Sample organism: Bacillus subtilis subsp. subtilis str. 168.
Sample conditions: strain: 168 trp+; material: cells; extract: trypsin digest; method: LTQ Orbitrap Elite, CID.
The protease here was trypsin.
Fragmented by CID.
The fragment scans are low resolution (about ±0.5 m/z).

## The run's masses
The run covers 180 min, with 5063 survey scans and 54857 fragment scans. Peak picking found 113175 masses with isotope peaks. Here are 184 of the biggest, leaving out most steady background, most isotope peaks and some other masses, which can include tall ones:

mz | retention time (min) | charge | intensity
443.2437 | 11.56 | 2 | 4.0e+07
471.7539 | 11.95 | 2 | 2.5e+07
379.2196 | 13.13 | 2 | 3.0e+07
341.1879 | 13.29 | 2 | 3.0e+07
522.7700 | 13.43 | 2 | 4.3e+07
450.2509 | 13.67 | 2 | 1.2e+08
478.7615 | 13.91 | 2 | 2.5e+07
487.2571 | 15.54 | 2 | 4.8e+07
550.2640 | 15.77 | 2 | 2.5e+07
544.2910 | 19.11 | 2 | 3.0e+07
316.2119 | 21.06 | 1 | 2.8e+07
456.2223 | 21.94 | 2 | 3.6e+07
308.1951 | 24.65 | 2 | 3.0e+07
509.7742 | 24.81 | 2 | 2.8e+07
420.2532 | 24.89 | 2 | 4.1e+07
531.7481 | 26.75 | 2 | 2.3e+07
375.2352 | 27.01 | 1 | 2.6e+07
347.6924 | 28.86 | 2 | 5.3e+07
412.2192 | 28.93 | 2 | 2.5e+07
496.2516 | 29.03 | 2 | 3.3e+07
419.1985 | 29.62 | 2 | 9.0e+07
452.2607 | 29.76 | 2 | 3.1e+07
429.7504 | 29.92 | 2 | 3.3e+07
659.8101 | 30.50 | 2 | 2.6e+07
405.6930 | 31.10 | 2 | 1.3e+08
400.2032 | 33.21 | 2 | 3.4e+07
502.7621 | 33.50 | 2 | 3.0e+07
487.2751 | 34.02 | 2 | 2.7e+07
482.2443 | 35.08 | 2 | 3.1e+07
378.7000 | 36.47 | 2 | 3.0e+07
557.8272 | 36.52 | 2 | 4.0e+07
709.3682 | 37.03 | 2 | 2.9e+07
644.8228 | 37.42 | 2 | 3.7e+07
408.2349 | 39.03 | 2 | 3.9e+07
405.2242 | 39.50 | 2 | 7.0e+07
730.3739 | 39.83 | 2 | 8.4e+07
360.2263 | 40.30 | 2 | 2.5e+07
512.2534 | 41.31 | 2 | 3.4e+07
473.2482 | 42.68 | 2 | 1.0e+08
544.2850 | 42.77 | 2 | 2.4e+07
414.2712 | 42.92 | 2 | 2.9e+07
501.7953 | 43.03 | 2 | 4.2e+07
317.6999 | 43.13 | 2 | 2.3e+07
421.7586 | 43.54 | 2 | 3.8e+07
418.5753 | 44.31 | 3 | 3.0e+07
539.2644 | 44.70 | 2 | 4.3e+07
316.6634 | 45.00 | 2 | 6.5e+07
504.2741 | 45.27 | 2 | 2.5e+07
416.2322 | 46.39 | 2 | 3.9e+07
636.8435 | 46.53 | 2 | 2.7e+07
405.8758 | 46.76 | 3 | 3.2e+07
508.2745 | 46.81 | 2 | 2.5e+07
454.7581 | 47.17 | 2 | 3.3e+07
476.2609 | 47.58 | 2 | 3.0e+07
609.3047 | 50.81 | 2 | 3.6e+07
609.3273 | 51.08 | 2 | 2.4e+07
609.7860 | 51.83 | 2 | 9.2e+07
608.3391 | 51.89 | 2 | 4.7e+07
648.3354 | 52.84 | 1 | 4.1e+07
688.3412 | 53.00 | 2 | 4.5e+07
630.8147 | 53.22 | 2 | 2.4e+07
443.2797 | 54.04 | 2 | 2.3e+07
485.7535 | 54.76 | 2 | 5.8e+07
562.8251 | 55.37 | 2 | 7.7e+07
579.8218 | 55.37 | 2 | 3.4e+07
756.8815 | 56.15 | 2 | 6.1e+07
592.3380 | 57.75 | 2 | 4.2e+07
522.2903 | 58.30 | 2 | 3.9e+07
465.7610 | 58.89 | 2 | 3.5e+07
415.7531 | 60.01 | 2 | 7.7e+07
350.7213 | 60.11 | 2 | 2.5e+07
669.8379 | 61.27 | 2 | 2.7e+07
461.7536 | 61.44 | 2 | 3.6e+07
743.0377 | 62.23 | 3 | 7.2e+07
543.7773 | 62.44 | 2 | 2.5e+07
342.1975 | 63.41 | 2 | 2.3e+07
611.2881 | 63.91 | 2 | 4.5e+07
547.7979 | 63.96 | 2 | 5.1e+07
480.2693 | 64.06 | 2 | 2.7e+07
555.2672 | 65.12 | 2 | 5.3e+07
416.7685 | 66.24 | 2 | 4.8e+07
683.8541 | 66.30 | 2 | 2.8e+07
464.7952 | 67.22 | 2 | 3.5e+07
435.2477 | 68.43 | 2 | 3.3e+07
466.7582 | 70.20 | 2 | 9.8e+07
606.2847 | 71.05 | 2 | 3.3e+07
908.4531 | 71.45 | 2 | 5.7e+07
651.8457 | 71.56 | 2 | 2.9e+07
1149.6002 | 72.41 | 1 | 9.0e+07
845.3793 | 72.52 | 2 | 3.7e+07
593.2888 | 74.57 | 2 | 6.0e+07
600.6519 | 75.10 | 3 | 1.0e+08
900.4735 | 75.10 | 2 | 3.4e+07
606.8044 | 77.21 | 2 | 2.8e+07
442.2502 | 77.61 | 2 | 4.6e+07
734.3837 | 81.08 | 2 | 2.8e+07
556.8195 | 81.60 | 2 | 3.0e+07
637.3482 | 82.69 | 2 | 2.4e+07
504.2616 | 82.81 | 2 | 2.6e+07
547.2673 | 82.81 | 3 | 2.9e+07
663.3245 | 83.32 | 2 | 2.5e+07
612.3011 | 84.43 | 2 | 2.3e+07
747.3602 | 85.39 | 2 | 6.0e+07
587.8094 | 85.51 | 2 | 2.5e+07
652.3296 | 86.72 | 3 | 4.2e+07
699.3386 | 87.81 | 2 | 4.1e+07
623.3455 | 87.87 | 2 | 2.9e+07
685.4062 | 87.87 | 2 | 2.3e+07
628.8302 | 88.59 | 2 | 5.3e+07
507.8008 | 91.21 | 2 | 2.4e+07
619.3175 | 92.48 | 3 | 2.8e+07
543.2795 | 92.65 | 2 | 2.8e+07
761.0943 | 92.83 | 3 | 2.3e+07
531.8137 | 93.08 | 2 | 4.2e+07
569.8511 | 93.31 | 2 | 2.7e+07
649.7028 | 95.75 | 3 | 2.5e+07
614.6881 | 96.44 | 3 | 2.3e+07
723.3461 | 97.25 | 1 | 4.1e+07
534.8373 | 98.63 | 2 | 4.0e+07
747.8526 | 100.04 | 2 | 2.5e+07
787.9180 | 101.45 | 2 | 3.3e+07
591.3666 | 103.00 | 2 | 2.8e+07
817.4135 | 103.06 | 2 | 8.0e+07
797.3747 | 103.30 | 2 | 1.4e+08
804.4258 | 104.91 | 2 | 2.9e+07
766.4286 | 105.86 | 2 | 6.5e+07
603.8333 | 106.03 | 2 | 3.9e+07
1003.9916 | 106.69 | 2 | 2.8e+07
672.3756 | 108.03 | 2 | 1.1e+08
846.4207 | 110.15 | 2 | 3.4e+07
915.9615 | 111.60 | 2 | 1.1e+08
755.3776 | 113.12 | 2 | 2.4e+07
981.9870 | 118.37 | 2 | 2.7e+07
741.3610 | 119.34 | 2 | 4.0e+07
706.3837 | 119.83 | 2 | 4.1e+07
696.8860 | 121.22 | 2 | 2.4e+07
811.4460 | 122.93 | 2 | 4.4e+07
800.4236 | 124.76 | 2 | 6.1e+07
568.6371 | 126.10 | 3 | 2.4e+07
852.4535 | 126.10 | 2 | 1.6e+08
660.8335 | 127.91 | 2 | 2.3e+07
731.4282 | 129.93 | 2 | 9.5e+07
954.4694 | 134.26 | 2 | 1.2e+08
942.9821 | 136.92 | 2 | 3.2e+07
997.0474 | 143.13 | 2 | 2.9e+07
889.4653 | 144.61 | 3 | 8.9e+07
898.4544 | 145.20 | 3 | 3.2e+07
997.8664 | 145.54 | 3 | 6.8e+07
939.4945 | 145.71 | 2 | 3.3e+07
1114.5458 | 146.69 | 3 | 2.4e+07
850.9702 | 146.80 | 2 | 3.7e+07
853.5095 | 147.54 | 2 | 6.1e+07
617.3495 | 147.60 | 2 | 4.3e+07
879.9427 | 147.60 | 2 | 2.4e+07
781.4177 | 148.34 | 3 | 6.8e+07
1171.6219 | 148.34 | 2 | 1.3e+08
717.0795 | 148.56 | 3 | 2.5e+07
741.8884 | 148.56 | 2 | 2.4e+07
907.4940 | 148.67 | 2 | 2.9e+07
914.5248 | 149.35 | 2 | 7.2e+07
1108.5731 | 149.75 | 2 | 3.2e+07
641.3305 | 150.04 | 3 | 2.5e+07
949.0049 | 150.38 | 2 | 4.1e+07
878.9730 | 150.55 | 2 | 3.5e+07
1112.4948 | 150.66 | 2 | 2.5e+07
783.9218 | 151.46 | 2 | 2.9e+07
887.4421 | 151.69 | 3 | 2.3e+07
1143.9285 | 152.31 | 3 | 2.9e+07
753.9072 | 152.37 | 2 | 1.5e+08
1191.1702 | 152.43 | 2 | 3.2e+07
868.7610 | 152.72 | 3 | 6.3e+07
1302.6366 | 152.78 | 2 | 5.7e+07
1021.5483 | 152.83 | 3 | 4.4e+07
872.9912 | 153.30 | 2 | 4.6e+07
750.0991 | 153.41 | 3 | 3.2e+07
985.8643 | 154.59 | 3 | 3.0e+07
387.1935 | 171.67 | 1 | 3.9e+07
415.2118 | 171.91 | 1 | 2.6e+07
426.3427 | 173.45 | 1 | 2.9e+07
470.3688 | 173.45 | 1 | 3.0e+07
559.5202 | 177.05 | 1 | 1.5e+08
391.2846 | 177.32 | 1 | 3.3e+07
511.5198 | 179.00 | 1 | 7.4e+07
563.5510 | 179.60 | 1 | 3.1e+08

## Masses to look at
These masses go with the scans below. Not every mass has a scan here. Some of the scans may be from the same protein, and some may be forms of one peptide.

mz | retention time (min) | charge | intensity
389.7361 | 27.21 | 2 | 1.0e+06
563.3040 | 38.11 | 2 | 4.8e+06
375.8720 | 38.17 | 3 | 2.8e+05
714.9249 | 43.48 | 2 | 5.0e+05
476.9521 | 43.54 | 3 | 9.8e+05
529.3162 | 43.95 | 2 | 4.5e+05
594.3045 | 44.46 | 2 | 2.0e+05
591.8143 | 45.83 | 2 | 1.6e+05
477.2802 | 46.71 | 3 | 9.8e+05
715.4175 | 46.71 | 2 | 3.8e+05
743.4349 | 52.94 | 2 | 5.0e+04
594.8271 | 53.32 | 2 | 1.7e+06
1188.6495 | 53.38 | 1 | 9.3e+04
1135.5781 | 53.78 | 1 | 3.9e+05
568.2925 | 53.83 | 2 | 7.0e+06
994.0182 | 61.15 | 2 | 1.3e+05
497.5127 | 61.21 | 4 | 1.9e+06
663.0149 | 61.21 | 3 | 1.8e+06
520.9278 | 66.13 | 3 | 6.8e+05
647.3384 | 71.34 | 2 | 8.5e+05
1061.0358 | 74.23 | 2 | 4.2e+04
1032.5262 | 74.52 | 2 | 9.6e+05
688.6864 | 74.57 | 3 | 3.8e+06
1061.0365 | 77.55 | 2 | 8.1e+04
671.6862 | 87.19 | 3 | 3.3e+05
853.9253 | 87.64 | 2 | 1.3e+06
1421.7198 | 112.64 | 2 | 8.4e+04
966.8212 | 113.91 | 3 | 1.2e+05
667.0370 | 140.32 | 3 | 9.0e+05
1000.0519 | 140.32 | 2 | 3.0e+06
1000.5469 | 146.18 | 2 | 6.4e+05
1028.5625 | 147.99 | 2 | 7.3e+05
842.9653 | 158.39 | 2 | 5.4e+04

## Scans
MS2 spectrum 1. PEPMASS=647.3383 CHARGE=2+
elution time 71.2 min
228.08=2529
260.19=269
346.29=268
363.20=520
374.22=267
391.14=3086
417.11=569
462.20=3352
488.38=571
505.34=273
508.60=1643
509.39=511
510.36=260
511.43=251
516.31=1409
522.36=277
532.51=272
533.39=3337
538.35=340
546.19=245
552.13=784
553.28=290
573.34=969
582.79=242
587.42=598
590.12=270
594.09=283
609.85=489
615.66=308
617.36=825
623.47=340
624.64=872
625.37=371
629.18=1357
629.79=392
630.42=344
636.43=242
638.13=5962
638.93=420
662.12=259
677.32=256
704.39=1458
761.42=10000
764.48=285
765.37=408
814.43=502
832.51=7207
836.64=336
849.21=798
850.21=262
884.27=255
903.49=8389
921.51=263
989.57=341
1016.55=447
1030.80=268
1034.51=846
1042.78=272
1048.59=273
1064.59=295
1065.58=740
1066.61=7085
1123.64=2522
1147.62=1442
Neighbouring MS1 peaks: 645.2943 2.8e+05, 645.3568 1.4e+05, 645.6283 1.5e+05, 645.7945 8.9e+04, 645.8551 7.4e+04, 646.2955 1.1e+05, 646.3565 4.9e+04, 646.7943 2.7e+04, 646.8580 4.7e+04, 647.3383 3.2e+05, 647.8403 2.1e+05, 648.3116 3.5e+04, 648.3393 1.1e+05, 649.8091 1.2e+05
Match: (cam)-IGYAAGSEDIIK
Conf.: 0.80
Other candidates: none of these - 0.20
Fragment ions: 228.08: b2+, 260.19: y2+, 363.20: a3+, 391.14: b3+, 462.20: b4+, 488.38: y4+, 505.34: a5+, 516.31: b5-NH3+, 533.39: b5+, 573.34: b6-NH3+, 617.36: y5+, 638.13: precursor-H2O++, 677.32: b7+, 704.39: y6+, 761.42: y7+, 814.43: y8-H2O+, 832.51: y8+, 903.49: y9+, 921.51: b9+, 1016.55: b10-H2O+, 1034.51: b10+, 1048.59: y10-H2O+, 1066.61: y10+, 1123.64: y11+, 1147.62: b11+

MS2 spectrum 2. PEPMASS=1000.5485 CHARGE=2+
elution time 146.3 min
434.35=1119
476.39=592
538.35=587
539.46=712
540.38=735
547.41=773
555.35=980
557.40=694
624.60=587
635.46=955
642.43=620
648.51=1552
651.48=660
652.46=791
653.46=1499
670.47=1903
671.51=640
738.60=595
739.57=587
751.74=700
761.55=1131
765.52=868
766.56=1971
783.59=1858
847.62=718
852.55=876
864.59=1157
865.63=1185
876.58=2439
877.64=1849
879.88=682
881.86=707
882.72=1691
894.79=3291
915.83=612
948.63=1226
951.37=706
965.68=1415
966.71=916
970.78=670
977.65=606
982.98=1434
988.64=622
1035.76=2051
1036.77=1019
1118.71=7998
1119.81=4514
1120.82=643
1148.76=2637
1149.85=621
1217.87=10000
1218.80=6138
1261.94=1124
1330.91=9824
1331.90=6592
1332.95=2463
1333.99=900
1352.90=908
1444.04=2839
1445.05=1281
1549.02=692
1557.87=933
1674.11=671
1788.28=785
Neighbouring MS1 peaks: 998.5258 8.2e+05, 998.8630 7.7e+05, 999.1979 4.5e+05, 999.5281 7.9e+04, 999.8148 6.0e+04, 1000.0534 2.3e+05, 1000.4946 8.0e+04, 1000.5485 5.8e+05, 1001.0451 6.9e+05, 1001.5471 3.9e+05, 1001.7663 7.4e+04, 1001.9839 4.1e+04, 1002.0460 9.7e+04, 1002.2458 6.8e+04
Match: VIDN(deam)NIIVLEDLTLDTAK
Conf.: 0.80
Other candidates: VIDNN(deam)IIVLEDLTLDTAK - 0.15
Fragment ions under the best match: 434.35: y4+, 539.46: b5-H2O+, 540.38: b5-NH3+, 547.41: y5+, 557.40: b5+, 642.43: a6+, 648.51: y6+, 652.46: b6-H2O+, 653.46: b6-NH3+, 670.47: b6+, 671.51: b6+ iso1, 761.55: y7+, 765.52: b7-H2O+, 766.56: b7-NH3+, 783.59: b7+, 864.59: b8-H2O+, 865.63: b8-NH3+, 876.58: y8+, 882.72: b8+, 894.79: y16++, 951.37: y17++, 977.65: b9-H2O+, 988.64: y9-NH3+, 1118.71: y10+, 1119.81: y10+ iso1, 1217.87: y11+, 1218.80: y11+ iso1, 1330.91: y12+, 1331.90: y12+ iso1, 1352.90: b12+, 1444.04: y13+, 1445.05: y13+ iso1, 1549.02: b14-H2O+

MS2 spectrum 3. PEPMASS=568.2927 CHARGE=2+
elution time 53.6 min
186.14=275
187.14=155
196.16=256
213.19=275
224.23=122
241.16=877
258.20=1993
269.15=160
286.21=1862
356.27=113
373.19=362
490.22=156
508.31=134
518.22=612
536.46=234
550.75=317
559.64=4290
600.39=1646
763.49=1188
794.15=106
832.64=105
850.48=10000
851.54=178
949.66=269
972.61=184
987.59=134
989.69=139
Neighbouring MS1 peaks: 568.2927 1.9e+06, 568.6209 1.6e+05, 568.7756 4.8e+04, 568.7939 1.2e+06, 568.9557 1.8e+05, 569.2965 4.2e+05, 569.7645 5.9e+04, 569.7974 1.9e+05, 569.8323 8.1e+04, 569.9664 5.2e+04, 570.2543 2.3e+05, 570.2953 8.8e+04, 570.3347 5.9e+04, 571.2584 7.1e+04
Match: WVSYPEQVK
Conf.: 0.99
Other candidates: nothing close
Fragment ions: 258.20: a2+, 286.21: b2+, 373.19: b3+, 518.22: b4-H2O+, 536.46: b4+, 559.64: precursor-H2O++, 600.39: y5+, 763.49: y6+, 850.48: y7+, 851.54: y7+ iso1, 949.66: y8+

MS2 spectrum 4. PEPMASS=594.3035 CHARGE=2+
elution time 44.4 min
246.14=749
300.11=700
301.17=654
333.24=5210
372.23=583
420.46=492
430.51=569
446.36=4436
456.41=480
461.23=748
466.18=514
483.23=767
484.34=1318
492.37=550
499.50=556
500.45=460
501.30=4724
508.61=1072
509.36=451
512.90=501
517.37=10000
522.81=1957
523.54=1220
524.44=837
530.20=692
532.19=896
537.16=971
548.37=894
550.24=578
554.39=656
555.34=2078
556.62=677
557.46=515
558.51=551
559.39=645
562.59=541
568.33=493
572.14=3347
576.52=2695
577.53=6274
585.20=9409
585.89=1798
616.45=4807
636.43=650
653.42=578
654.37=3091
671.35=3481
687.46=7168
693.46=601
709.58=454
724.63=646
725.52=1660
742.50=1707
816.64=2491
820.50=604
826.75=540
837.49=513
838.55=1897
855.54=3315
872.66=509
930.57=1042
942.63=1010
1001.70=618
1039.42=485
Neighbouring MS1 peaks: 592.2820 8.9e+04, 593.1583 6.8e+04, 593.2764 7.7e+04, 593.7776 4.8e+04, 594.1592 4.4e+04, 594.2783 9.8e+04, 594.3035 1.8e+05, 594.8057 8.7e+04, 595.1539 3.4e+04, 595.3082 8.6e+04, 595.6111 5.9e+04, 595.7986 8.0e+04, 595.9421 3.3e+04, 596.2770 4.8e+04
Match: ADANEAVALSAR
Conf.: 0.99
Other candidates: nothing close
Fragment ions: 246.14: y2+, 333.24: y3+, 372.23: b4+, 446.36: y4+, 483.23: b5-H2O+, 484.34: b5-NH3+, 501.30: b5+, 517.37: y5+, 554.39: b6-H2O+, 555.34: b6-NH3+, 585.20: precursor-H2O++, 616.45: y6+, 653.42: b7-H2O+, 654.37: b7-NH3+, 671.35: b7+, 687.46: y7+, 742.50: b8+, 816.64: y8+, 837.49: b9-H2O+, 838.55: b9-NH3+, 855.54: b9+, 930.57: y9+, 942.63: b10+, 1001.70: y10+

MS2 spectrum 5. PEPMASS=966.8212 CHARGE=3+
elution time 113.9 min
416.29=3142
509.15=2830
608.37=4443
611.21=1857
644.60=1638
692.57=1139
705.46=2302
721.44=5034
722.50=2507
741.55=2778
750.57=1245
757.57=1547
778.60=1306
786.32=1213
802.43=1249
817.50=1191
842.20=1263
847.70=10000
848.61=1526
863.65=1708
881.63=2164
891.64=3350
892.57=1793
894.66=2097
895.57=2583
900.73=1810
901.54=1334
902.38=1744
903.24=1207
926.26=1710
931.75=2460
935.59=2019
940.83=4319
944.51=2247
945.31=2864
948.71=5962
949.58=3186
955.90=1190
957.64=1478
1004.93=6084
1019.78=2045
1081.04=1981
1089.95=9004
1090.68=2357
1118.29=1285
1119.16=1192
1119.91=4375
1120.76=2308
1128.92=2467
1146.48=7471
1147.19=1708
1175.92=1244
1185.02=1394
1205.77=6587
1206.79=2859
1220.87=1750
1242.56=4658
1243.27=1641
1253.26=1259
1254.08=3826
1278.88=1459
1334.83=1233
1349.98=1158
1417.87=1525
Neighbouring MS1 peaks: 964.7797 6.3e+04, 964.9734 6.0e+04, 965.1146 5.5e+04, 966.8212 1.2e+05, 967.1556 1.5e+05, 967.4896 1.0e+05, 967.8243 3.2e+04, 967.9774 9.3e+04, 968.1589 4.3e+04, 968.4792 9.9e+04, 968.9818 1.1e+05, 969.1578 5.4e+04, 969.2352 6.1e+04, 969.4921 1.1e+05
Match: (cam)-AAGHDVIGLGAGEPDFNTPQHIIDAAVR
Conf.: 0.60
Other candidates: AAGH(cam)DVIGLGAGEPDFNTPQHIIDAAVR - 0.15; none of these - 0.25
Fragment ions under the best match: 416.29: y4+, 509.15: b5+, 608.37: b6+, 611.21: y11++, 644.60: y6+, 721.44: b7+, 722.50: b7+ iso1, 741.55: y13++, 757.57: y7+, 778.60: b8+, 847.70: y15++, 881.63: b18-H2O++ or y25+++, 891.64: b9+, 892.57: b9+ iso1, 894.66: y8+, 900.73: y26+++, 940.83: y17++, 948.71: b10+, 949.58: b10+ iso1, 1004.93: y19++, 1019.78: b11+, 1089.95: y21++, 1119.91: y10+, 1120.76: y10+ iso1, 1146.48: y22++, 1175.92: b23-H2O++, 1185.02: b23++, 1205.77: b13+, 1206.79: b13+ iso1, 1220.87: y11+, 1242.56: b24++, 1253.26: y24++, 1334.83: y12+, 1417.87: b15+

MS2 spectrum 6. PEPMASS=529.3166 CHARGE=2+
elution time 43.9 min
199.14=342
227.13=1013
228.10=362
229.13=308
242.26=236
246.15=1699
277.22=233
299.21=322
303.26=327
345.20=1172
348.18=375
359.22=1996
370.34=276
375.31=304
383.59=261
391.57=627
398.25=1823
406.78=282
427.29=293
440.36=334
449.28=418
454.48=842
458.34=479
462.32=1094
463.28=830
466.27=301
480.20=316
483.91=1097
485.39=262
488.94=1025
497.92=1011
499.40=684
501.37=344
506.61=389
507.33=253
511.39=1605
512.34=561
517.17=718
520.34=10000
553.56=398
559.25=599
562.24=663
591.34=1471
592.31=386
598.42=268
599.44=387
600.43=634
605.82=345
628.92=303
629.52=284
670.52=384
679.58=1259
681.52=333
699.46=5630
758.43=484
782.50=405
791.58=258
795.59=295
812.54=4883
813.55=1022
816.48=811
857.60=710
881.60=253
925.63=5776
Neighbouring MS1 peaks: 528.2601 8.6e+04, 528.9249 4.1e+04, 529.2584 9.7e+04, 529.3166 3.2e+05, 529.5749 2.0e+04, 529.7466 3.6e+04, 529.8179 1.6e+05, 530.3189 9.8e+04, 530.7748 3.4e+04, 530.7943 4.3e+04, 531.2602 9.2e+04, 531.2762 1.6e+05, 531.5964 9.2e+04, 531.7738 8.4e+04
Match: LKEQTVIIN
Conf.: 0.99
Other candidates: nothing close
Fragment ions: 242.26: b2+, 246.15: y2+, 359.22: y3+, 440.36: y4-H2O+, 458.34: y4+, 499.40: b4+, 520.34: precursor-H2O++, 600.43: b5+, 670.52: y6-NH3+, 681.52: b6-H2O+, 699.46: b6+, 795.59: b7-NH3+, 812.54: b7+, 813.55: b7+ iso1, 816.48: y7+, 925.63: b8+

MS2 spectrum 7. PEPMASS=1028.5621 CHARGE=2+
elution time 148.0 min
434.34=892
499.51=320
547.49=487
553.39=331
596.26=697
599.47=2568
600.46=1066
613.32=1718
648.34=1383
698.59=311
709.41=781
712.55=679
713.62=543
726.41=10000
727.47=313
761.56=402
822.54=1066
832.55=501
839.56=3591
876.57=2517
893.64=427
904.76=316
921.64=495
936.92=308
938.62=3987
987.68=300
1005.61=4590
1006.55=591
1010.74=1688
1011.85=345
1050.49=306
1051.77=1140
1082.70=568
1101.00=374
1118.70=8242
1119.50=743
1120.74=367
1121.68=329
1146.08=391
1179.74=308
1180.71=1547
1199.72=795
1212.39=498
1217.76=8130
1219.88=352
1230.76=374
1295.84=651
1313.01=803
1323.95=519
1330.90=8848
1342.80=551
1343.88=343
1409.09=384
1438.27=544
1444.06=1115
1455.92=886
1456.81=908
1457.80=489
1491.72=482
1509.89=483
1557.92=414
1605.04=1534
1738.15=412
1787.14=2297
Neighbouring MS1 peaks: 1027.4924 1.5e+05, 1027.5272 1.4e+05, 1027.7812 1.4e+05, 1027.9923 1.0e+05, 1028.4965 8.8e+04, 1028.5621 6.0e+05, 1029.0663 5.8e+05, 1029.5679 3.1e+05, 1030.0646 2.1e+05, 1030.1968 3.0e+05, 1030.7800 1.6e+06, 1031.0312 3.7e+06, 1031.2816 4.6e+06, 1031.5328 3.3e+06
Match: (cam)-VIDNNIIVLEDLTLDTAK
Conf.: 0.65
Other candidates: none of these - 0.35
Fragment ions: 434.34: y4+, 547.49: y5+, 596.26: b5-NH3+, 613.32: b5+, 648.34: y6+, 698.59: a6+, 709.41: b6-NH3+, 726.41: b6+, 727.47: b6+ iso1, 761.56: y7+, 822.54: b7-NH3+, 839.56: b7+, 876.57: y8+, 921.64: b8-NH3+, 938.62: b8+, 987.68: y9-H2O+, 1005.61: y9+, 1006.55: y9+ iso1, 1051.77: b9+, 1118.70: y10+, 1119.50: y10+ iso1, 1180.71: b10+, 1199.72: y11-H2O+, 1217.76: y11+, 1295.84: b11+, 1330.90: y12+, 1444.06: y13+, 1509.89: b13+, 1557.92: y14+, 1605.04: b14-H2O+, 1738.15: b15+, 1787.14: y16+

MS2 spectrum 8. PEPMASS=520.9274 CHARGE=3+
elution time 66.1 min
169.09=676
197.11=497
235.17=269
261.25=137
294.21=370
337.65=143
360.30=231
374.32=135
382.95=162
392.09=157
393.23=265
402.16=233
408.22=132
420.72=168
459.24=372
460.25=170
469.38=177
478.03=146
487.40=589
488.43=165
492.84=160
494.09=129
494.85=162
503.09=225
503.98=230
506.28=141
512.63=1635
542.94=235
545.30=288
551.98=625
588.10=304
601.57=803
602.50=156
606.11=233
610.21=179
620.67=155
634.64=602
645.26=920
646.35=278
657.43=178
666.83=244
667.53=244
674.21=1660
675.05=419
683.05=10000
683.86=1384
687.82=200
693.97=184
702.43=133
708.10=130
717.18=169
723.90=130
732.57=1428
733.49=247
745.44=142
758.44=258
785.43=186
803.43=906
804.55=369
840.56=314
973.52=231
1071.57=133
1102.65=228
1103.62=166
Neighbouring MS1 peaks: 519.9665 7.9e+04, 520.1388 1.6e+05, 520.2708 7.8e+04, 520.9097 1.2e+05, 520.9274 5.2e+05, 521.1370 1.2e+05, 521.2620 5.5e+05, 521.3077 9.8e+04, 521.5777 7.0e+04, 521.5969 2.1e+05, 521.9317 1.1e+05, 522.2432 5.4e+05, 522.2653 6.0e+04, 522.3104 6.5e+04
Match: PVYVEGLEENHFK
Conf.: 0.99
Other candidates: nothing close
Fragment ions: 169.09: a2+, 197.11: b2+, 294.21: y2+, 360.30: b3+, 393.23: y6-H2O++, 402.16: y6++, 459.24: b4+, 487.40: y8++, 545.30: y4+, 551.98: y9++, 601.57: y10++, 645.26: b6+, 646.35: b6+ iso1, 683.05: y11++, 732.57: y12++, 758.44: b7+, 803.43: y6+, 804.55: y6+ iso1, 973.52: y8+

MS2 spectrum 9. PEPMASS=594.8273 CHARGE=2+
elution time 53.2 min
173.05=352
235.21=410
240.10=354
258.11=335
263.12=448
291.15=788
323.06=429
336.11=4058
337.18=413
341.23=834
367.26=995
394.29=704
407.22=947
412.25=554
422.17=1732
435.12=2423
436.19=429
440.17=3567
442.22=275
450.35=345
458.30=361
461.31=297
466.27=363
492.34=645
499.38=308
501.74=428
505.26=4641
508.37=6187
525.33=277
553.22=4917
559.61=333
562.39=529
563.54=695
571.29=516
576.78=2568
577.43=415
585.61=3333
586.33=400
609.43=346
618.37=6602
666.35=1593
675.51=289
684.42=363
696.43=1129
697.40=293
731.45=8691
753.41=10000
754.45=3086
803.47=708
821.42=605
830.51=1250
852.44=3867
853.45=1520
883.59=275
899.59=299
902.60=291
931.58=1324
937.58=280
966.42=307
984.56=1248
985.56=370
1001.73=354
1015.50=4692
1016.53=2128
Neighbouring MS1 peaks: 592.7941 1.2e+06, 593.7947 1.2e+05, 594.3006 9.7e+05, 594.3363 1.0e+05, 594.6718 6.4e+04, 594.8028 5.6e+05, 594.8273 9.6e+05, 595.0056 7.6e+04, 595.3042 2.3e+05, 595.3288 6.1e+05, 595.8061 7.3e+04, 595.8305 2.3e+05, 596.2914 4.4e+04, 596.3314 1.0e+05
Match: EQTVIIN(deam)GVSK
Conf.: 0.90
Other candidates: nothing close
Fragment ions: 240.10: b2-H2O+, 258.11: b2+, 341.23: b3-H2O+, 407.22: y8-H2O++ or y8-NH3++, 440.17: b4-H2O+, 458.30: b4+, 466.27: y9++, 505.26: y5+, 553.22: b5-H2O+, 571.29: b5+, 585.61: precursor-H2O++, 618.37: y6+, 666.35: b6-H2O+, 684.42: b6+, 731.45: y7+, 830.51: y8+, 931.58: y9+, 937.58: b9-H2O+

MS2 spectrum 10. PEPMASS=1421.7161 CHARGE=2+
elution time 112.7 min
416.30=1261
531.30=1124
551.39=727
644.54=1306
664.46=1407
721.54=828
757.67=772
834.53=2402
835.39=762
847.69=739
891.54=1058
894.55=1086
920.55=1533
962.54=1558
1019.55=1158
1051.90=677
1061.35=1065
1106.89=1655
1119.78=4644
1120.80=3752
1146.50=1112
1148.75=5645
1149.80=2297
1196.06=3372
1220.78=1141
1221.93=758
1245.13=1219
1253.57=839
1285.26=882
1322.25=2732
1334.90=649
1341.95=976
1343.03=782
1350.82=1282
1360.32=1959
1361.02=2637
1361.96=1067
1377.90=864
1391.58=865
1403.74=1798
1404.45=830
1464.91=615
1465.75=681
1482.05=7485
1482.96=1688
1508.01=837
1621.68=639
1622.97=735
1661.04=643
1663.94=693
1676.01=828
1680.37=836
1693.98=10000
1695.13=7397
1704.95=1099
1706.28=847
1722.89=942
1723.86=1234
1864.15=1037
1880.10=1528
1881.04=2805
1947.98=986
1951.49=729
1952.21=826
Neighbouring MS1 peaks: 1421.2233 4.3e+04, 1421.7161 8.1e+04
Match: AAGHDVIGLGAGEPDFN(deam)TPQHIIDAAVR
Conf.: 0.45
Other candidates: AAGHDVIGLGAGEPDFNTPQ(deam)HIIDAAVR - 0.30; AAGHDVIGLGAGEPDFNTPQHIIDAAVR isolated at M+1 - 0.10
Fragment ions under the best match: 416.30: y4+, 531.30: y5+, 551.39: b6+, 644.54: y6+, 664.46: b7+, 721.54: b8+, 757.67: y7+, 834.53: b9+, 835.39: b9+ iso1, 891.54: b10+, 894.55: y8+, 962.54: b11+, 1019.55: b12+, 1119.78: y10+, 1120.80: y10+ iso1, 1148.75: b13+, 1149.80: b13+ iso1, 1196.06: y23++, 1220.78: y11+, 1221.93: y11+ iso1, 1285.26: b26++, 1322.25: y25++, 1334.90: b27++, 1341.95: y26-H2O++, 1350.82: y26++, 1464.91: y13-H2O+, 1465.75: y13-NH3+, 1508.01: b16+, 1622.97: b17+, 1723.86: b18+, 1881.04: y17+, 1952.21: y18+

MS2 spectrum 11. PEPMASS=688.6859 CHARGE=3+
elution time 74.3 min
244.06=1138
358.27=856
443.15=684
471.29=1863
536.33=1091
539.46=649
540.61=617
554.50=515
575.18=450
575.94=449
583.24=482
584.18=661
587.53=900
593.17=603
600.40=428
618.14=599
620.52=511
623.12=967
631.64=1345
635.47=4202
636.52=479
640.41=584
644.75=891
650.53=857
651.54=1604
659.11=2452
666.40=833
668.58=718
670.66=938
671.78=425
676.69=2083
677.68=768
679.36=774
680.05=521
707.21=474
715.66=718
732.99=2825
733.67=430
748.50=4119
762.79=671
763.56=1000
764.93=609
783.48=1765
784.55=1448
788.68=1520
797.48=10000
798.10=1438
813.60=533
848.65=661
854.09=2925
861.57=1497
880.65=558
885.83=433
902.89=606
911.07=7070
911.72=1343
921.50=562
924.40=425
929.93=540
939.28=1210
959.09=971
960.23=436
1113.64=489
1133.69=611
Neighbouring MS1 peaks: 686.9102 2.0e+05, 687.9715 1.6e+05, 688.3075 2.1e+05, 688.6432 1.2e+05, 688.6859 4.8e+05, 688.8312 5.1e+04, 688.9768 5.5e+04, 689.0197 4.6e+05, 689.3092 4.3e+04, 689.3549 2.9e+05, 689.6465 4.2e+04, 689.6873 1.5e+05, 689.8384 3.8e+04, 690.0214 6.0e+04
Match: DQNIEYKPSQIIVC(cam)TGAK
Conf.: 0.99
Other candidates: nothing close
Fragment ions: 244.06: b2+, 358.27: b3+ or y4-H2O+, 471.29: b4+, 536.33: y5+, 587.53: y11++, 600.40: b5+, 635.47: y6+, 636.52: y6+ iso1, 651.54: y12++, 659.11: b11++, 715.66: b12++, 732.99: y13++, 748.50: y7+, 764.93: b13++, 788.68: y14-H2O++, 797.48: y14++, 854.09: y15++, 861.57: y8+, 911.07: y16++

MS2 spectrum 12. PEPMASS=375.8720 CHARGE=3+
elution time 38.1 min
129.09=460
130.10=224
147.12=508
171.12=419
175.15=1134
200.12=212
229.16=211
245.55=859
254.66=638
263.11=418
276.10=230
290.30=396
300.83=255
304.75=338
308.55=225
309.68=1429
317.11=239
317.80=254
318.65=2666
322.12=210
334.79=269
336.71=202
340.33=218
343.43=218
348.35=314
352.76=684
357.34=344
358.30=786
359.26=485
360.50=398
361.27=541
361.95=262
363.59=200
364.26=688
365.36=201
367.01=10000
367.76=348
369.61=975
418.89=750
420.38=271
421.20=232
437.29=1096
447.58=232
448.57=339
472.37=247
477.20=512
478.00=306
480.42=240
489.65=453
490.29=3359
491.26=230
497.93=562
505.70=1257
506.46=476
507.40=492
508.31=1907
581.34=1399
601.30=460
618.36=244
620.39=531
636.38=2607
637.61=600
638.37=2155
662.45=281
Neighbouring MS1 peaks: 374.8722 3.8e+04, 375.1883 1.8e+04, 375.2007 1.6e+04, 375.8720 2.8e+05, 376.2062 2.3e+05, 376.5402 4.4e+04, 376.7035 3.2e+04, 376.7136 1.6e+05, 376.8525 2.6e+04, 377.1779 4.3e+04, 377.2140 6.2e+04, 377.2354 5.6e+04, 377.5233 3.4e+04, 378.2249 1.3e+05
Match: HVSIAQLSDR
Conf.: 0.98
Other candidates: nothing close
Fragment ions: 175.15: y1+, 245.55: y4++ or b5-H2O++, 309.68: y5++ or b6-H2O++, 318.65: b6++, 437.29: b4+, 490.29: y4+, 491.26: y4+ iso1, 508.31: b5+, 636.38: b6+

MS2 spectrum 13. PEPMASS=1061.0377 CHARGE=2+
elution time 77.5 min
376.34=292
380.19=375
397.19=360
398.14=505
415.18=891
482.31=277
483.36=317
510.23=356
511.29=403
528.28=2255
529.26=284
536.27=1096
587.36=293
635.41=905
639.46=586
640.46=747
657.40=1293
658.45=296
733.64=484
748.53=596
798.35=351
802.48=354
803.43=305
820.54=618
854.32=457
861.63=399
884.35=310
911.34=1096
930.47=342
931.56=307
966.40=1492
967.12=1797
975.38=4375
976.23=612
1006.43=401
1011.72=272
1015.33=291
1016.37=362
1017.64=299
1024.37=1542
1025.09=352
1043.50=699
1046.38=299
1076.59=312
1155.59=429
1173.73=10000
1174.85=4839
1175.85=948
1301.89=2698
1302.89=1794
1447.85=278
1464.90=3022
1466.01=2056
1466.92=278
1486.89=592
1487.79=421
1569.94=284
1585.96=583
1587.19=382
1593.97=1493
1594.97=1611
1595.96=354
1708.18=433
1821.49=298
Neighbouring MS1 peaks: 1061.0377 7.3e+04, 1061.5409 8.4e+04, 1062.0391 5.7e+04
Compared with scan 11, the neutral mass is about 57.02 Da heavier. The peaks in common include scan 11's y5+, y6+, y7+, y8+, y11++ and y16++. Shifted by that mass: scan 11's b4+ to 528.28, b5+ to 657.40.
Match: (cam)-DQNIEYKPSQIIVC(cam)TGAK
Conf.: 0.75
Other candidates: D(cam)QNIEYKPSQIIVC(cam)TGAK - 0.10; none of these - 0.15
Fragment ions under the best match: 376.34: y4+, 397.19: b3-H2O+, 398.14: b3-NH3+, 415.18: b3+, 510.23: b4-H2O+, 511.29: b4-NH3+, 528.28: b4+, 529.26: b4+ iso1, 536.27: y5+, 587.36: y11++, 635.41: y6+, 639.46: b5-H2O+, 640.46: b5-NH3+, 657.40: b5+, 658.45: b5+ iso1, 748.53: y7+, 802.48: b6-H2O+, 820.54: b6+, 861.63: y8+, 911.34: y16++, 930.47: b7-H2O+, 966.40: y17-H2O++, 975.38: y17++, 1017.64: a8+, 1076.59: y10+, 1173.73: y11+, 1174.85: y11+ iso1, 1301.89: y12+, 1302.89: y12+ iso1, 1447.85: y13-NH3+, 1464.90: y13+, 1466.01: y13+ iso1, 1486.89: b12+, 1487.79: b12+ iso1, 1585.96: b13+, 1593.97: y14+, 1594.97: y14+ iso1

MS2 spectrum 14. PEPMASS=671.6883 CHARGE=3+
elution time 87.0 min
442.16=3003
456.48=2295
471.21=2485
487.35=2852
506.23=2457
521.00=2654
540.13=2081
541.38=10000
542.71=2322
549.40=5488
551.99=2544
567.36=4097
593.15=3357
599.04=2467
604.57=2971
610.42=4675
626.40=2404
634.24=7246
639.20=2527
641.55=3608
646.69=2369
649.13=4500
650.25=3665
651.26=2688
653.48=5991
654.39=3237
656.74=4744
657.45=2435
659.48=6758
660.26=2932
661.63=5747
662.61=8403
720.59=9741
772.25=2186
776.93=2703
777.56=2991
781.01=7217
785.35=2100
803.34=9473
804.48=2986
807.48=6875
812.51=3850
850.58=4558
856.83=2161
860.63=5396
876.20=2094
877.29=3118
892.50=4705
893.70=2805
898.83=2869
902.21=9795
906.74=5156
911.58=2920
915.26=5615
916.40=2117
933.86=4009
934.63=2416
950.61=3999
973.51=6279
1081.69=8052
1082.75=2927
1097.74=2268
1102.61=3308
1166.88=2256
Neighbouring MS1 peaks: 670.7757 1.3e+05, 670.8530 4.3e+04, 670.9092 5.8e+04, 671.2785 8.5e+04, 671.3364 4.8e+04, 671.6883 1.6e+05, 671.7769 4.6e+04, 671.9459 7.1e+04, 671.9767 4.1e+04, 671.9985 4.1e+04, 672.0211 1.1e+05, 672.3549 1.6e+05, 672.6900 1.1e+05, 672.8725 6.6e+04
Against scan 8, this peptide measures about 452.28 Da heavier. Shared peaks include that scan's y6+, y8+, y8++ and y9++. Moved by the same mass: that scan's b3+ to 812.51 (b8+ here), b4+ to 911.58 (b9+ here), b6+ to 1097.74 (b11+ here).
Match: (+26)-LAGGKPVYVEGLEENHFK
Conf.: 0.60
Other candidates: none of these - 0.40
Fragment ions: 456.48: b9++, 487.35: y8++, 521.00: b10++ or y13+++, 549.40: b11++, 551.99: y9++, 781.01: y13++, 785.35: y6-H2O+, 803.34: y6+, 804.48: y6+ iso1, 812.51: b8+, 860.63: b16++, 902.21: y16++, 911.58: b9+, 933.86: b17++, 973.51: y8+, 1097.74: b11+, 1102.61: y9+

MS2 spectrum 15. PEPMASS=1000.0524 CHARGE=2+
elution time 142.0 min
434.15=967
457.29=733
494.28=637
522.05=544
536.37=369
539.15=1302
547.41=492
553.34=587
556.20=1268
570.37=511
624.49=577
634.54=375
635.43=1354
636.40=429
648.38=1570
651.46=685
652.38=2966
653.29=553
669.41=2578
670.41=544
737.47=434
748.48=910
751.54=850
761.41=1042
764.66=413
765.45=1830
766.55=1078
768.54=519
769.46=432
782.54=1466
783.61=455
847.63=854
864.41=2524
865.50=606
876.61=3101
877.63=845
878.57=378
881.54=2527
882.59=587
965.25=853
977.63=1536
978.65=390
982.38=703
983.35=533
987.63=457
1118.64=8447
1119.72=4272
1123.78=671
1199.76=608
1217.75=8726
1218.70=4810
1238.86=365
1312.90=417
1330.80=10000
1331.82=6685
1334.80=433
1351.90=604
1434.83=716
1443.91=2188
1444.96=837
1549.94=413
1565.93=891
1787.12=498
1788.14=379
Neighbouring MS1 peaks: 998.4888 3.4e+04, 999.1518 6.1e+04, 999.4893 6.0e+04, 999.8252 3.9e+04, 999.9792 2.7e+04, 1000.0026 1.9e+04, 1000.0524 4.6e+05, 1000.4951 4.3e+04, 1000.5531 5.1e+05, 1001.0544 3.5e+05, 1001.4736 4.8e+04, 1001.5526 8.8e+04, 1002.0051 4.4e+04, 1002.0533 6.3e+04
Match: VIDNNIIVLEDLTLDTAK
Conf.: 0.99
Other candidates: nothing close
Fragment ions: 434.15: y4+, 494.28: y9-H2O++, 539.15: b5-NH3+, 547.41: y5+, 556.20: b5+, 648.38: y6+, 651.46: b6-H2O+, 652.38: b6-NH3+, 653.29: b6-NH3+ iso1, 669.41: b6+, 670.41: b6+ iso1, 761.41: y7+, 765.45: b7-NH3+, 766.55: b7-NH3+ iso1, 782.54: b7+, 783.61: b7+ iso1, 864.41: b8-NH3+, 865.50: b8-NH3+ iso1, 876.61: y8+, 877.63: y8+ iso1, 881.54: b8+, 882.59: b8+ iso1, 977.63: b9-NH3+, 978.65: b9-NH3+ iso1, 987.63: y9-H2O+, 1118.64: y10+, 1119.72: y10+ iso1, 1123.78: b10+, 1199.76: y11-H2O+, 1217.75: y11+, 1218.70: y11+ iso1, 1238.86: b11+, 1312.90: y12-H2O+, 1330.80: y12+, 1331.82: y12+ iso1, 1334.80: b12-NH3+, 1351.90: b12+, 1434.83: b13-H2O+, 1443.91: y13+, 1444.96: y13+ iso1, 1565.93: b14+, 1787.12: y16+, 1788.14: y16+ iso1

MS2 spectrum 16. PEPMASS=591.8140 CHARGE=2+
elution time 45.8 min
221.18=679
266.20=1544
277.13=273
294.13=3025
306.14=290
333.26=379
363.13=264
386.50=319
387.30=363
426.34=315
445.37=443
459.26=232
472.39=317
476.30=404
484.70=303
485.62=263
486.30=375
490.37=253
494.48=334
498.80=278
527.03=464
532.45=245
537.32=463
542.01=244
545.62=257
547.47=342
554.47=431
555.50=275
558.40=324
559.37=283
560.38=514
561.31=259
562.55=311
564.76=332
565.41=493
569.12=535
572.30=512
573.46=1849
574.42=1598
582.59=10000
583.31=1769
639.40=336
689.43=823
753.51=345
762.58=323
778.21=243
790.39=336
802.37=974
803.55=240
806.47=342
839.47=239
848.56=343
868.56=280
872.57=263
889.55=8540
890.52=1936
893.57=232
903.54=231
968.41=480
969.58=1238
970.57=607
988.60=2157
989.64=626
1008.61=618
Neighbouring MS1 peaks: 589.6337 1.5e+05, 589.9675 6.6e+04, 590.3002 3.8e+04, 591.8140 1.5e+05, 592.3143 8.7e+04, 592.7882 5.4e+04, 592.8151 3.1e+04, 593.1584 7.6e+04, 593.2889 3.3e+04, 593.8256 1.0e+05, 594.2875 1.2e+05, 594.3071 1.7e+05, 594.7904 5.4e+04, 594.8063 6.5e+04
Match: H(cam)VSIAQLSDR
Conf.: 0.50
Other candidates: (cam)-HVSIAQLSDR - 0.40
Fragment ions under the best match: 266.20: a2+, 294.13: b2+, 472.39: y4-H2O+, 476.30: b4-H2O+, 490.37: y4+, 565.41: b5+, 582.59: precursor-H2O++, 689.43: y6+, 802.37: y7+, 803.55: y7+ iso1, 806.47: b7+, 872.57: y8-NH3+, 889.55: y8+, 890.52: y8+ iso1, 893.57: b8+, 988.60: y9+, 989.64: y9+ iso1, 1008.61: b9+

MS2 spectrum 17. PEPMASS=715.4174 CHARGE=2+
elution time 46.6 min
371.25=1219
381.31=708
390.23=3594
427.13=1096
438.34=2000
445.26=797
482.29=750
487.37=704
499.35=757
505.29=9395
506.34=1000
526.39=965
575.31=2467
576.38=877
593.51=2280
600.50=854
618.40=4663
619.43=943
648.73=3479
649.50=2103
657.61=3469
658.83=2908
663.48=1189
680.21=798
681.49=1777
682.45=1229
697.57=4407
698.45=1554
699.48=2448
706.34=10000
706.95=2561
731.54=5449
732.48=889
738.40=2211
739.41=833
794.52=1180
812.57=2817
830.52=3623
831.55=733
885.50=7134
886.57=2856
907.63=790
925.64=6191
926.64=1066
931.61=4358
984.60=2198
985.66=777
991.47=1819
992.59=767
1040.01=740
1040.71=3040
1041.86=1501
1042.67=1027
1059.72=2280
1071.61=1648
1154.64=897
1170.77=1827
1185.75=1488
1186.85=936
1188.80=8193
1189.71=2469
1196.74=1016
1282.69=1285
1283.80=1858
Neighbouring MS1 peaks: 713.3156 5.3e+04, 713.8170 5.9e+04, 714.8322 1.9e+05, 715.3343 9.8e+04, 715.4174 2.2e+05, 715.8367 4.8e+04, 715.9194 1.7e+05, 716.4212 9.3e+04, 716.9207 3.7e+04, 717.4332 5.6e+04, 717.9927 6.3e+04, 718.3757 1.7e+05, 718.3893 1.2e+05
Relative to scan 9, this peptide measures about 241.18 Da heavier. Recurring here: scan 9's y5+, y6+, y7+, y8+ and y9+. Moved by the same mass: that scan's b2+ to 499.35 (b4+ here), b4+ to 699.48 (b6+ here), b5+ to 812.57 (b7+ here), b6+ to 925.64 (b8+ here).
Match: LKEQTVIIN(deam)GVSK
Conf.: 0.99
Other candidates: nothing close
Fragment ions: 371.25: b3+, 390.23: y4+, 482.29: b4-NH3+, 487.37: y5-H2O+, 499.35: b4+, 505.29: y5+, 506.34: y5+ iso1, 600.50: b5+, 618.40: y6+, 619.43: y6+ iso1, 681.49: b6-H2O+, 699.48: b6+, 706.34: precursor-H2O++, 731.54: y7+, 732.48: y7+ iso1, 794.52: b7-H2O+, 812.57: b7+, 830.52: y8+, 831.55: y8+ iso1, 907.63: b8-H2O+, 925.64: b8+, 926.64: b8+ iso1, 931.61: y9+, 1040.71: b9+, 1041.86: b9+ iso1, 1059.72: y10+, 1188.80: y11+, 1189.71: y11+ iso1, 1196.74: b11+, 1283.80: b12+

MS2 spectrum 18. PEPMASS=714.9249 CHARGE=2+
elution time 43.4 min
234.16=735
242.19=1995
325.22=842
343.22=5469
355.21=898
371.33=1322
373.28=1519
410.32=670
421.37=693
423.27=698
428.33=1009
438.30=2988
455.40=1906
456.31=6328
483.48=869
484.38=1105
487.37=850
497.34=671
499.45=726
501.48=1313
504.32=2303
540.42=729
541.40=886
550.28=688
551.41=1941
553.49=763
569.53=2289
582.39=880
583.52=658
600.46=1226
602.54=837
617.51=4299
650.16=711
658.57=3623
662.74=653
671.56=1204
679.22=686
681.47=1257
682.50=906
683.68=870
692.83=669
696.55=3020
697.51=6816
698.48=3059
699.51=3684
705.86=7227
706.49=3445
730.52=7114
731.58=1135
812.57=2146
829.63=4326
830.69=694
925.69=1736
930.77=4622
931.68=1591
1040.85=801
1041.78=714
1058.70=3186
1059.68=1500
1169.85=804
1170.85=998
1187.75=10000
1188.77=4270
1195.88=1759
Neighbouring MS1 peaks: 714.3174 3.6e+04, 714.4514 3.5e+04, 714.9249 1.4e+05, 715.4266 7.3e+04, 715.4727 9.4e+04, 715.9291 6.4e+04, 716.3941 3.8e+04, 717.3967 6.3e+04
Compared with scan 17, the neutral mass is about 0.99 Da lighter. Recurring here: that scan's b3+, b4+, b5+, b6+, b7+ and b8+.
Match: LKEQTVIINGVSK
Conf.: 0.99
Other candidates: nothing close
Fragment ions: 234.16: y2+, 242.19: b2+, 343.22: a3+, 371.33: b3+, 373.28: y4-NH3+, 487.37: y5-NH3+, 499.45: b4+, 504.32: y5+, 582.39: b5-H2O+, 600.46: b5+, 617.51: y6+, 658.57: y12++, 681.47: b6-H2O+, 699.51: b6+, 705.86: precursor-H2O++, 730.52: y7+, 731.58: y7+ iso1, 812.57: b7+, 829.63: y8+, 830.69: y8+ iso1, 925.69: b8+, 930.77: y9+, 931.68: y9+ iso1, 1058.70: y10+, 1059.68: y10+ iso1, 1187.75: y11+, 1188.77: y11+ iso1, 1195.88: b11+

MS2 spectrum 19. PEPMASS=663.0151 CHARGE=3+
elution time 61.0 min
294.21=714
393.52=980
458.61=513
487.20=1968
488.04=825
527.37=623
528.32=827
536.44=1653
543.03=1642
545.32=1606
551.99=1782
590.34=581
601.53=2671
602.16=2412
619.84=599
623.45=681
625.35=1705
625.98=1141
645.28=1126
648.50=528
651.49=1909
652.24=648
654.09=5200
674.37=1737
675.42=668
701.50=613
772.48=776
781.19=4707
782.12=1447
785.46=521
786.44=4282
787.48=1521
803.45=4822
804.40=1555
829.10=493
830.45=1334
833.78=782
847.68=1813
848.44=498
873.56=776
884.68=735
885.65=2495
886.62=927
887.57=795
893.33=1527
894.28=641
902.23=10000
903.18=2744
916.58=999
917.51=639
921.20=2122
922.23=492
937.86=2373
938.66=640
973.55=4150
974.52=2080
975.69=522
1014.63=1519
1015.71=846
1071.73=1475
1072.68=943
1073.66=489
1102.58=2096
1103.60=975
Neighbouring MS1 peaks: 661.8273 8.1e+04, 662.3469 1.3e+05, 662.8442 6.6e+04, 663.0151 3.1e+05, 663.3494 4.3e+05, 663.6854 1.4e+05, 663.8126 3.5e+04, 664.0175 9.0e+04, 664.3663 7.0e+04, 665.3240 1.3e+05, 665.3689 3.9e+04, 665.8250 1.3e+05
Against scan 8, the neutral mass is about 426.26 Da heavier. Shared peaks include that scan's y2+, y4+, y6+, y8+, y9++ and y10++. Moved by the same mass: that scan's b2+ to 623.45 (b7+ here), b3+ to 786.44 (b8+ here), b4+ to 885.65 (b9+ here), b6+ to 1071.73 (b11+ here).
Match: LAGGKPVYVEGLEENHFK
Conf.: 0.99
Other candidates: nothing close
Fragment ions: 294.21: y2+, 528.32: y4-NH3+, 536.44: b11++, 545.32: y4+, 551.99: y9++, 601.53: y10++, 623.45: b7+, 648.50: b13-H2O++, 674.37: y5+, 675.42: y5+ iso1, 781.19: y13++, 785.46: y6-H2O+, 786.44: b8+, 787.48: b8+ iso1, 803.45: y6+, 804.40: y6+ iso1, 847.68: b16++, 873.56: y15++, 885.65: b9+, 886.62: b9+ iso1, 902.23: y16++, 916.58: y7+, 917.51: y7+ iso1, 921.20: b17++, 937.86: y17++, 973.55: y8+, 974.52: y8+ iso1, 1014.63: b10+, 1015.71: b10+ iso1, 1071.73: b11+, 1072.68: b11+ iso1, 1102.58: y9+, 1103.60: y9+ iso1

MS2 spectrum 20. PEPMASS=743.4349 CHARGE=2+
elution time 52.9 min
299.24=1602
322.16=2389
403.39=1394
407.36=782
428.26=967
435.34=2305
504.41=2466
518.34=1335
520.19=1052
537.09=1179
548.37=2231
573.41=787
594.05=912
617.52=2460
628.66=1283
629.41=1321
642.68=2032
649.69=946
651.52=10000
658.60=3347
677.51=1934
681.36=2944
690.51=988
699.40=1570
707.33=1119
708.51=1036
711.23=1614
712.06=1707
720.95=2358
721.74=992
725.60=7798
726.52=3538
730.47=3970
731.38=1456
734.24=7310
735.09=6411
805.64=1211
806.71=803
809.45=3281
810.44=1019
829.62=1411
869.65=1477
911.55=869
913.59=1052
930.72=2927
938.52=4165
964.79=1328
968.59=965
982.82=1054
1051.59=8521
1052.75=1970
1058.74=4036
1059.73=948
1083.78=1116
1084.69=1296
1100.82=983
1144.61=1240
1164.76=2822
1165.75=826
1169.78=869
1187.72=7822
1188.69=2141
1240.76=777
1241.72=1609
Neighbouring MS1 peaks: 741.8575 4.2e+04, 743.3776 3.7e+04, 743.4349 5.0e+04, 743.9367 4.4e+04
Compared with scan 18, this peptide measures about 57.02 Da heavier. Recurring here: scan 18's y5+, y6+, y7+, y8+, y9+, y10+, y11+ and y12++. Shifted by that mass: that scan's b2+ to 299.24, b3+ to 428.26, b7+ to 869.65, b8+ to 982.82.
Match: (cam)-LKEQTVIINGVSK
Conf.: 0.80
Other candidates: none of these - 0.20
Fragment ions: 299.24: b2+, 428.26: b3+, 504.41: y5+, 617.52: y6+, 629.41: a5+, 658.60: y12++, 730.47: y7+, 731.38: y7+ iso1, 734.24: precursor-H2O++, 829.62: y8+, 869.65: b7+, 930.72: y9+, 964.79: b8-H2O+, 982.82: b8+, 1058.74: y10+, 1059.73: y10+ iso1, 1169.78: y11-H2O+, 1187.72: y11+, 1188.69: y11+ iso1

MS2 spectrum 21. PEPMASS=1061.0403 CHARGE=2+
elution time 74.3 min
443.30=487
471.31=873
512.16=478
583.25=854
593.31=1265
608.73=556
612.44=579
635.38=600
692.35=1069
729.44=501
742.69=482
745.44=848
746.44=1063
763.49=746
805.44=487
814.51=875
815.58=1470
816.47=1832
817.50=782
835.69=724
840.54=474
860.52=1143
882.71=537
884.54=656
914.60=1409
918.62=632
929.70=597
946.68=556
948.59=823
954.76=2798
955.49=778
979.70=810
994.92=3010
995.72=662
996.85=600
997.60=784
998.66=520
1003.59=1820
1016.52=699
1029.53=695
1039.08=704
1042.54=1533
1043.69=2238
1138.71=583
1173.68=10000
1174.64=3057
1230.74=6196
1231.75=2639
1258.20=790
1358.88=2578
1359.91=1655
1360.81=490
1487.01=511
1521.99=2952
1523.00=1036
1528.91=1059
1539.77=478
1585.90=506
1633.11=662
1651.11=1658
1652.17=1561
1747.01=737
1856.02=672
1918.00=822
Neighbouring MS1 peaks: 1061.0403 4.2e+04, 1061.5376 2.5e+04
Match: unknown

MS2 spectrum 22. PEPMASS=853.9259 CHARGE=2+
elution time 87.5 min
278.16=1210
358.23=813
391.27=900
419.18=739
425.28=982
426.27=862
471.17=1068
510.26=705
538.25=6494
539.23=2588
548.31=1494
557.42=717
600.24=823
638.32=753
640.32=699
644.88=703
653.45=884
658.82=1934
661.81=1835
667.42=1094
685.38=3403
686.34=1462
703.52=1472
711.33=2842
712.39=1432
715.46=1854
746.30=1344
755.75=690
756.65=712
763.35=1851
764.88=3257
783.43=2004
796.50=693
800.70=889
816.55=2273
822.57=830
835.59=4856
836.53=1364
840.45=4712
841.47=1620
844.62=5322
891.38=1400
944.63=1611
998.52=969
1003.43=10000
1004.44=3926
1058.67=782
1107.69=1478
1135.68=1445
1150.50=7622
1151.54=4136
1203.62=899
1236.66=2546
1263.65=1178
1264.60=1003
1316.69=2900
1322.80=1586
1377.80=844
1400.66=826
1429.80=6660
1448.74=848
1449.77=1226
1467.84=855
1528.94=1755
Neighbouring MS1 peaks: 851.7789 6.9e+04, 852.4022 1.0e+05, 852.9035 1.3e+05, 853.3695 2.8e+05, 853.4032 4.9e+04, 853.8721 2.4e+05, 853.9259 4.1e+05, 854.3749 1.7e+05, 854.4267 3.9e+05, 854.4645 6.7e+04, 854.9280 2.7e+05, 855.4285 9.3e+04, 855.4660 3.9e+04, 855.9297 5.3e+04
Against scan 11, this peptide measures about 357.20 Da lighter. Shared peaks include that scan's b4+, b5+, b12++ and b13++. Shifted by that mass: scan 11's y6+ to 278.16 (y2+ here), y7+ to 391.27 (y3+ here).
Match: DQNIEYKPSQIIVC(cam)
Conf.: 0.99
Other candidates: nothing close
Fragment ions: 278.16: y2+, 358.23: b3+, 391.27: y3+, 471.17: b4+, 538.25: b9++, 600.24: b5+, 715.46: b12++, 746.30: b6-NH3+, 763.35: b6+, 764.88: b13++, 796.50: y13++, 816.55: y7+, 844.62: precursor-H2O++, 891.38: b7+, 944.63: y8+, 1058.67: b9-NH3+, 1107.69: y9+, 1203.62: b10+, 1236.66: y10+, 1316.69: b11+, 1429.80: b12+, 1528.94: b13+

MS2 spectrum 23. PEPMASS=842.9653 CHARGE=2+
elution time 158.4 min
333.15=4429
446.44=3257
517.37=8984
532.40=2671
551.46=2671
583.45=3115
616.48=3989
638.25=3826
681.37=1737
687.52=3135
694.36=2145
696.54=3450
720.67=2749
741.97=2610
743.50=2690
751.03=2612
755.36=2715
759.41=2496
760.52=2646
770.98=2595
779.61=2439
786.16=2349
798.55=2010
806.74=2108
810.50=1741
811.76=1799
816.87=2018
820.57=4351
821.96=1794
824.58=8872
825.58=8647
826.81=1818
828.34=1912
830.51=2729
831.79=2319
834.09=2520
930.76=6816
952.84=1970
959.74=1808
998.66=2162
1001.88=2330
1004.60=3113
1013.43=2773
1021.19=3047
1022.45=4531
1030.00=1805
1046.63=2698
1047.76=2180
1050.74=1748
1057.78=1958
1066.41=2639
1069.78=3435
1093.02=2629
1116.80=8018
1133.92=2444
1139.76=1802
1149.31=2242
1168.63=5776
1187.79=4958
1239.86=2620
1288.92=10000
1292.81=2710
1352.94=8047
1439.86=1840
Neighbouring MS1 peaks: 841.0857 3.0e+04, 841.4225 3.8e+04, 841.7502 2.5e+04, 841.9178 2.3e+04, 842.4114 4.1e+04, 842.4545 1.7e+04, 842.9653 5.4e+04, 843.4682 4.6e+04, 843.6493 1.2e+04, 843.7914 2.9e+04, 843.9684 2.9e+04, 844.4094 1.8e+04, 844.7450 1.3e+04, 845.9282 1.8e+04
Compared with scan 4, this peptide measures about 497.32 Da heavier. Shared peaks include scan 4's y3+, y4+, y5+, y6+, y7+, y9+ and y10+. Shifted by that mass: scan 4's b5+ to 998.66 (b10+ here), b7+ to 1168.63 (b12+ here), b8+ to 1239.86 (b13+ here), b9+ to 1352.94 (b14+ here), b10+ to 1439.86 (b15+ here).
Match: ALIVTADANEAVALSAR
Conf.: 0.99
Other candidates: nothing close
Fragment ions: 333.15: y3+, 446.44: y4+, 517.37: y5+, 551.46: b6-H2O+, 616.48: y6+, 687.52: y7+, 751.03: y15++, 798.55: y8-H2O+ or y16-H2O++, 834.09: precursor-H2O++, 930.76: y9+, 998.66: b10+, 1001.88: y10+, 1069.78: b11+, 1116.80: y11+, 1168.63: b12+, 1187.79: y12+, 1239.86: b13+, 1288.92: y13+, 1352.94: b14+, 1439.86: b15+

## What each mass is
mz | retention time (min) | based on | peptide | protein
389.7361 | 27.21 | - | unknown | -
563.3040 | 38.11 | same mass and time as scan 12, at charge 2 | HVSIAQLSDR | aspB
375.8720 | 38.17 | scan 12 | HVSIAQLSDR | aspB
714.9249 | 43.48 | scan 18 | LKEQTVIINGVSK | aspB
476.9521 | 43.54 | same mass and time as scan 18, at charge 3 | LKEQTVIINGVSK | aspB
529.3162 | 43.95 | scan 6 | LKEQTVIIN | aspB
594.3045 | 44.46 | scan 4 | ADANEAVALSAR | rplD
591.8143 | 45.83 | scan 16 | H(cam)VSIAQLSDR (site uncertain) | aspB
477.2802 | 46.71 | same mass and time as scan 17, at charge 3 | LKEQTVIIN(deam)GVSK | aspB
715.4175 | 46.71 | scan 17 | LKEQTVIIN(deam)GVSK | aspB
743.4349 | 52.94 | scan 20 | (cam)-LKEQTVIINGVSK (uncertain) | aspB, if the peptide is right
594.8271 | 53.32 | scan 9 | EQTVIIN(deam)GVSK | aspB
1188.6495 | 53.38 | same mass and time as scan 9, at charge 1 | EQTVIIN(deam)GVSK | aspB
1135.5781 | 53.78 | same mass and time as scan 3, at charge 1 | WVSYPEQVK | aspB
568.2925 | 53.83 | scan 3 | WVSYPEQVK | aspB
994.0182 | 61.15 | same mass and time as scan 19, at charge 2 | LAGGKPVYVEGLEENHFK | aspB
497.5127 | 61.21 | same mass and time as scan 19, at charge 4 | LAGGKPVYVEGLEENHFK | aspB
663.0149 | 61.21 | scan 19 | LAGGKPVYVEGLEENHFK | aspB
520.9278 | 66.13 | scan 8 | PVYVEGLEENHFK | aspB
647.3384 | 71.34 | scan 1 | (cam)-IGYAAGSEDIIK (uncertain) | aspB, if the peptide is right
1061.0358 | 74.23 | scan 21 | unknown | -
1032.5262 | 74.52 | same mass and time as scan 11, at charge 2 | DQNIEYKPSQIIVC(cam)TGAK | aspB
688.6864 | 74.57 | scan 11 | DQNIEYKPSQIIVC(cam)TGAK | aspB
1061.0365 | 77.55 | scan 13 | (cam)-DQNIEYKPSQIIVC(cam)TGAK (site uncertain) | aspB
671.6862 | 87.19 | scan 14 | (+26)-LAGGKPVYVEGLEENHFK (uncertain) | aspB, if the peptide is right
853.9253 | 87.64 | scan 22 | DQNIEYKPSQIIVC(cam) | aspB
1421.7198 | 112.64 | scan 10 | AAGHDVIGLGAGEPDFN(deam)TPQHIIDAAVR (uncertain) | aspB
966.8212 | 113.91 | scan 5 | (cam)-AAGHDVIGLGAGEPDFNTPQHIIDAAVR (uncertain) | aspB, if the peptide is right
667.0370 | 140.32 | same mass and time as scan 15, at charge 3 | VIDNNIIVLEDLTLDTAK | rplD
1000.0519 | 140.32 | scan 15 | VIDNNIIVLEDLTLDTAK | rplD
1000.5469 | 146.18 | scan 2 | VIDN(deam)NIIVLEDLTLDTAK (site uncertain) | rplD
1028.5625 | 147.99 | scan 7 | (cam)-VIDNNIIVLEDLTLDTAK (uncertain) | rplD, if the peptide is right
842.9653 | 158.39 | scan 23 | ALIVTADANEAVALSAR | rplD

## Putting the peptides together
- Scans 2, 4, 15 and 23: 3 peptides of Large ribosomal subunit protein uL4 (rplD, P42921). These scans cover residues 118-135 and 152-168 of its 207 residues. Scan 7 may belong here too.
- Scans 3, 6, 8, 9, 10, 11, 12, 13, 16, 17, 18, 19 and 22: 10 peptides of Aspartate aminotransferase (aspB, P53001). These scans cover residues 27-54, 83-100, 124-150 and 215-237 of its 393 residues. Scans 1, 5, 14 and 20 may belong here too.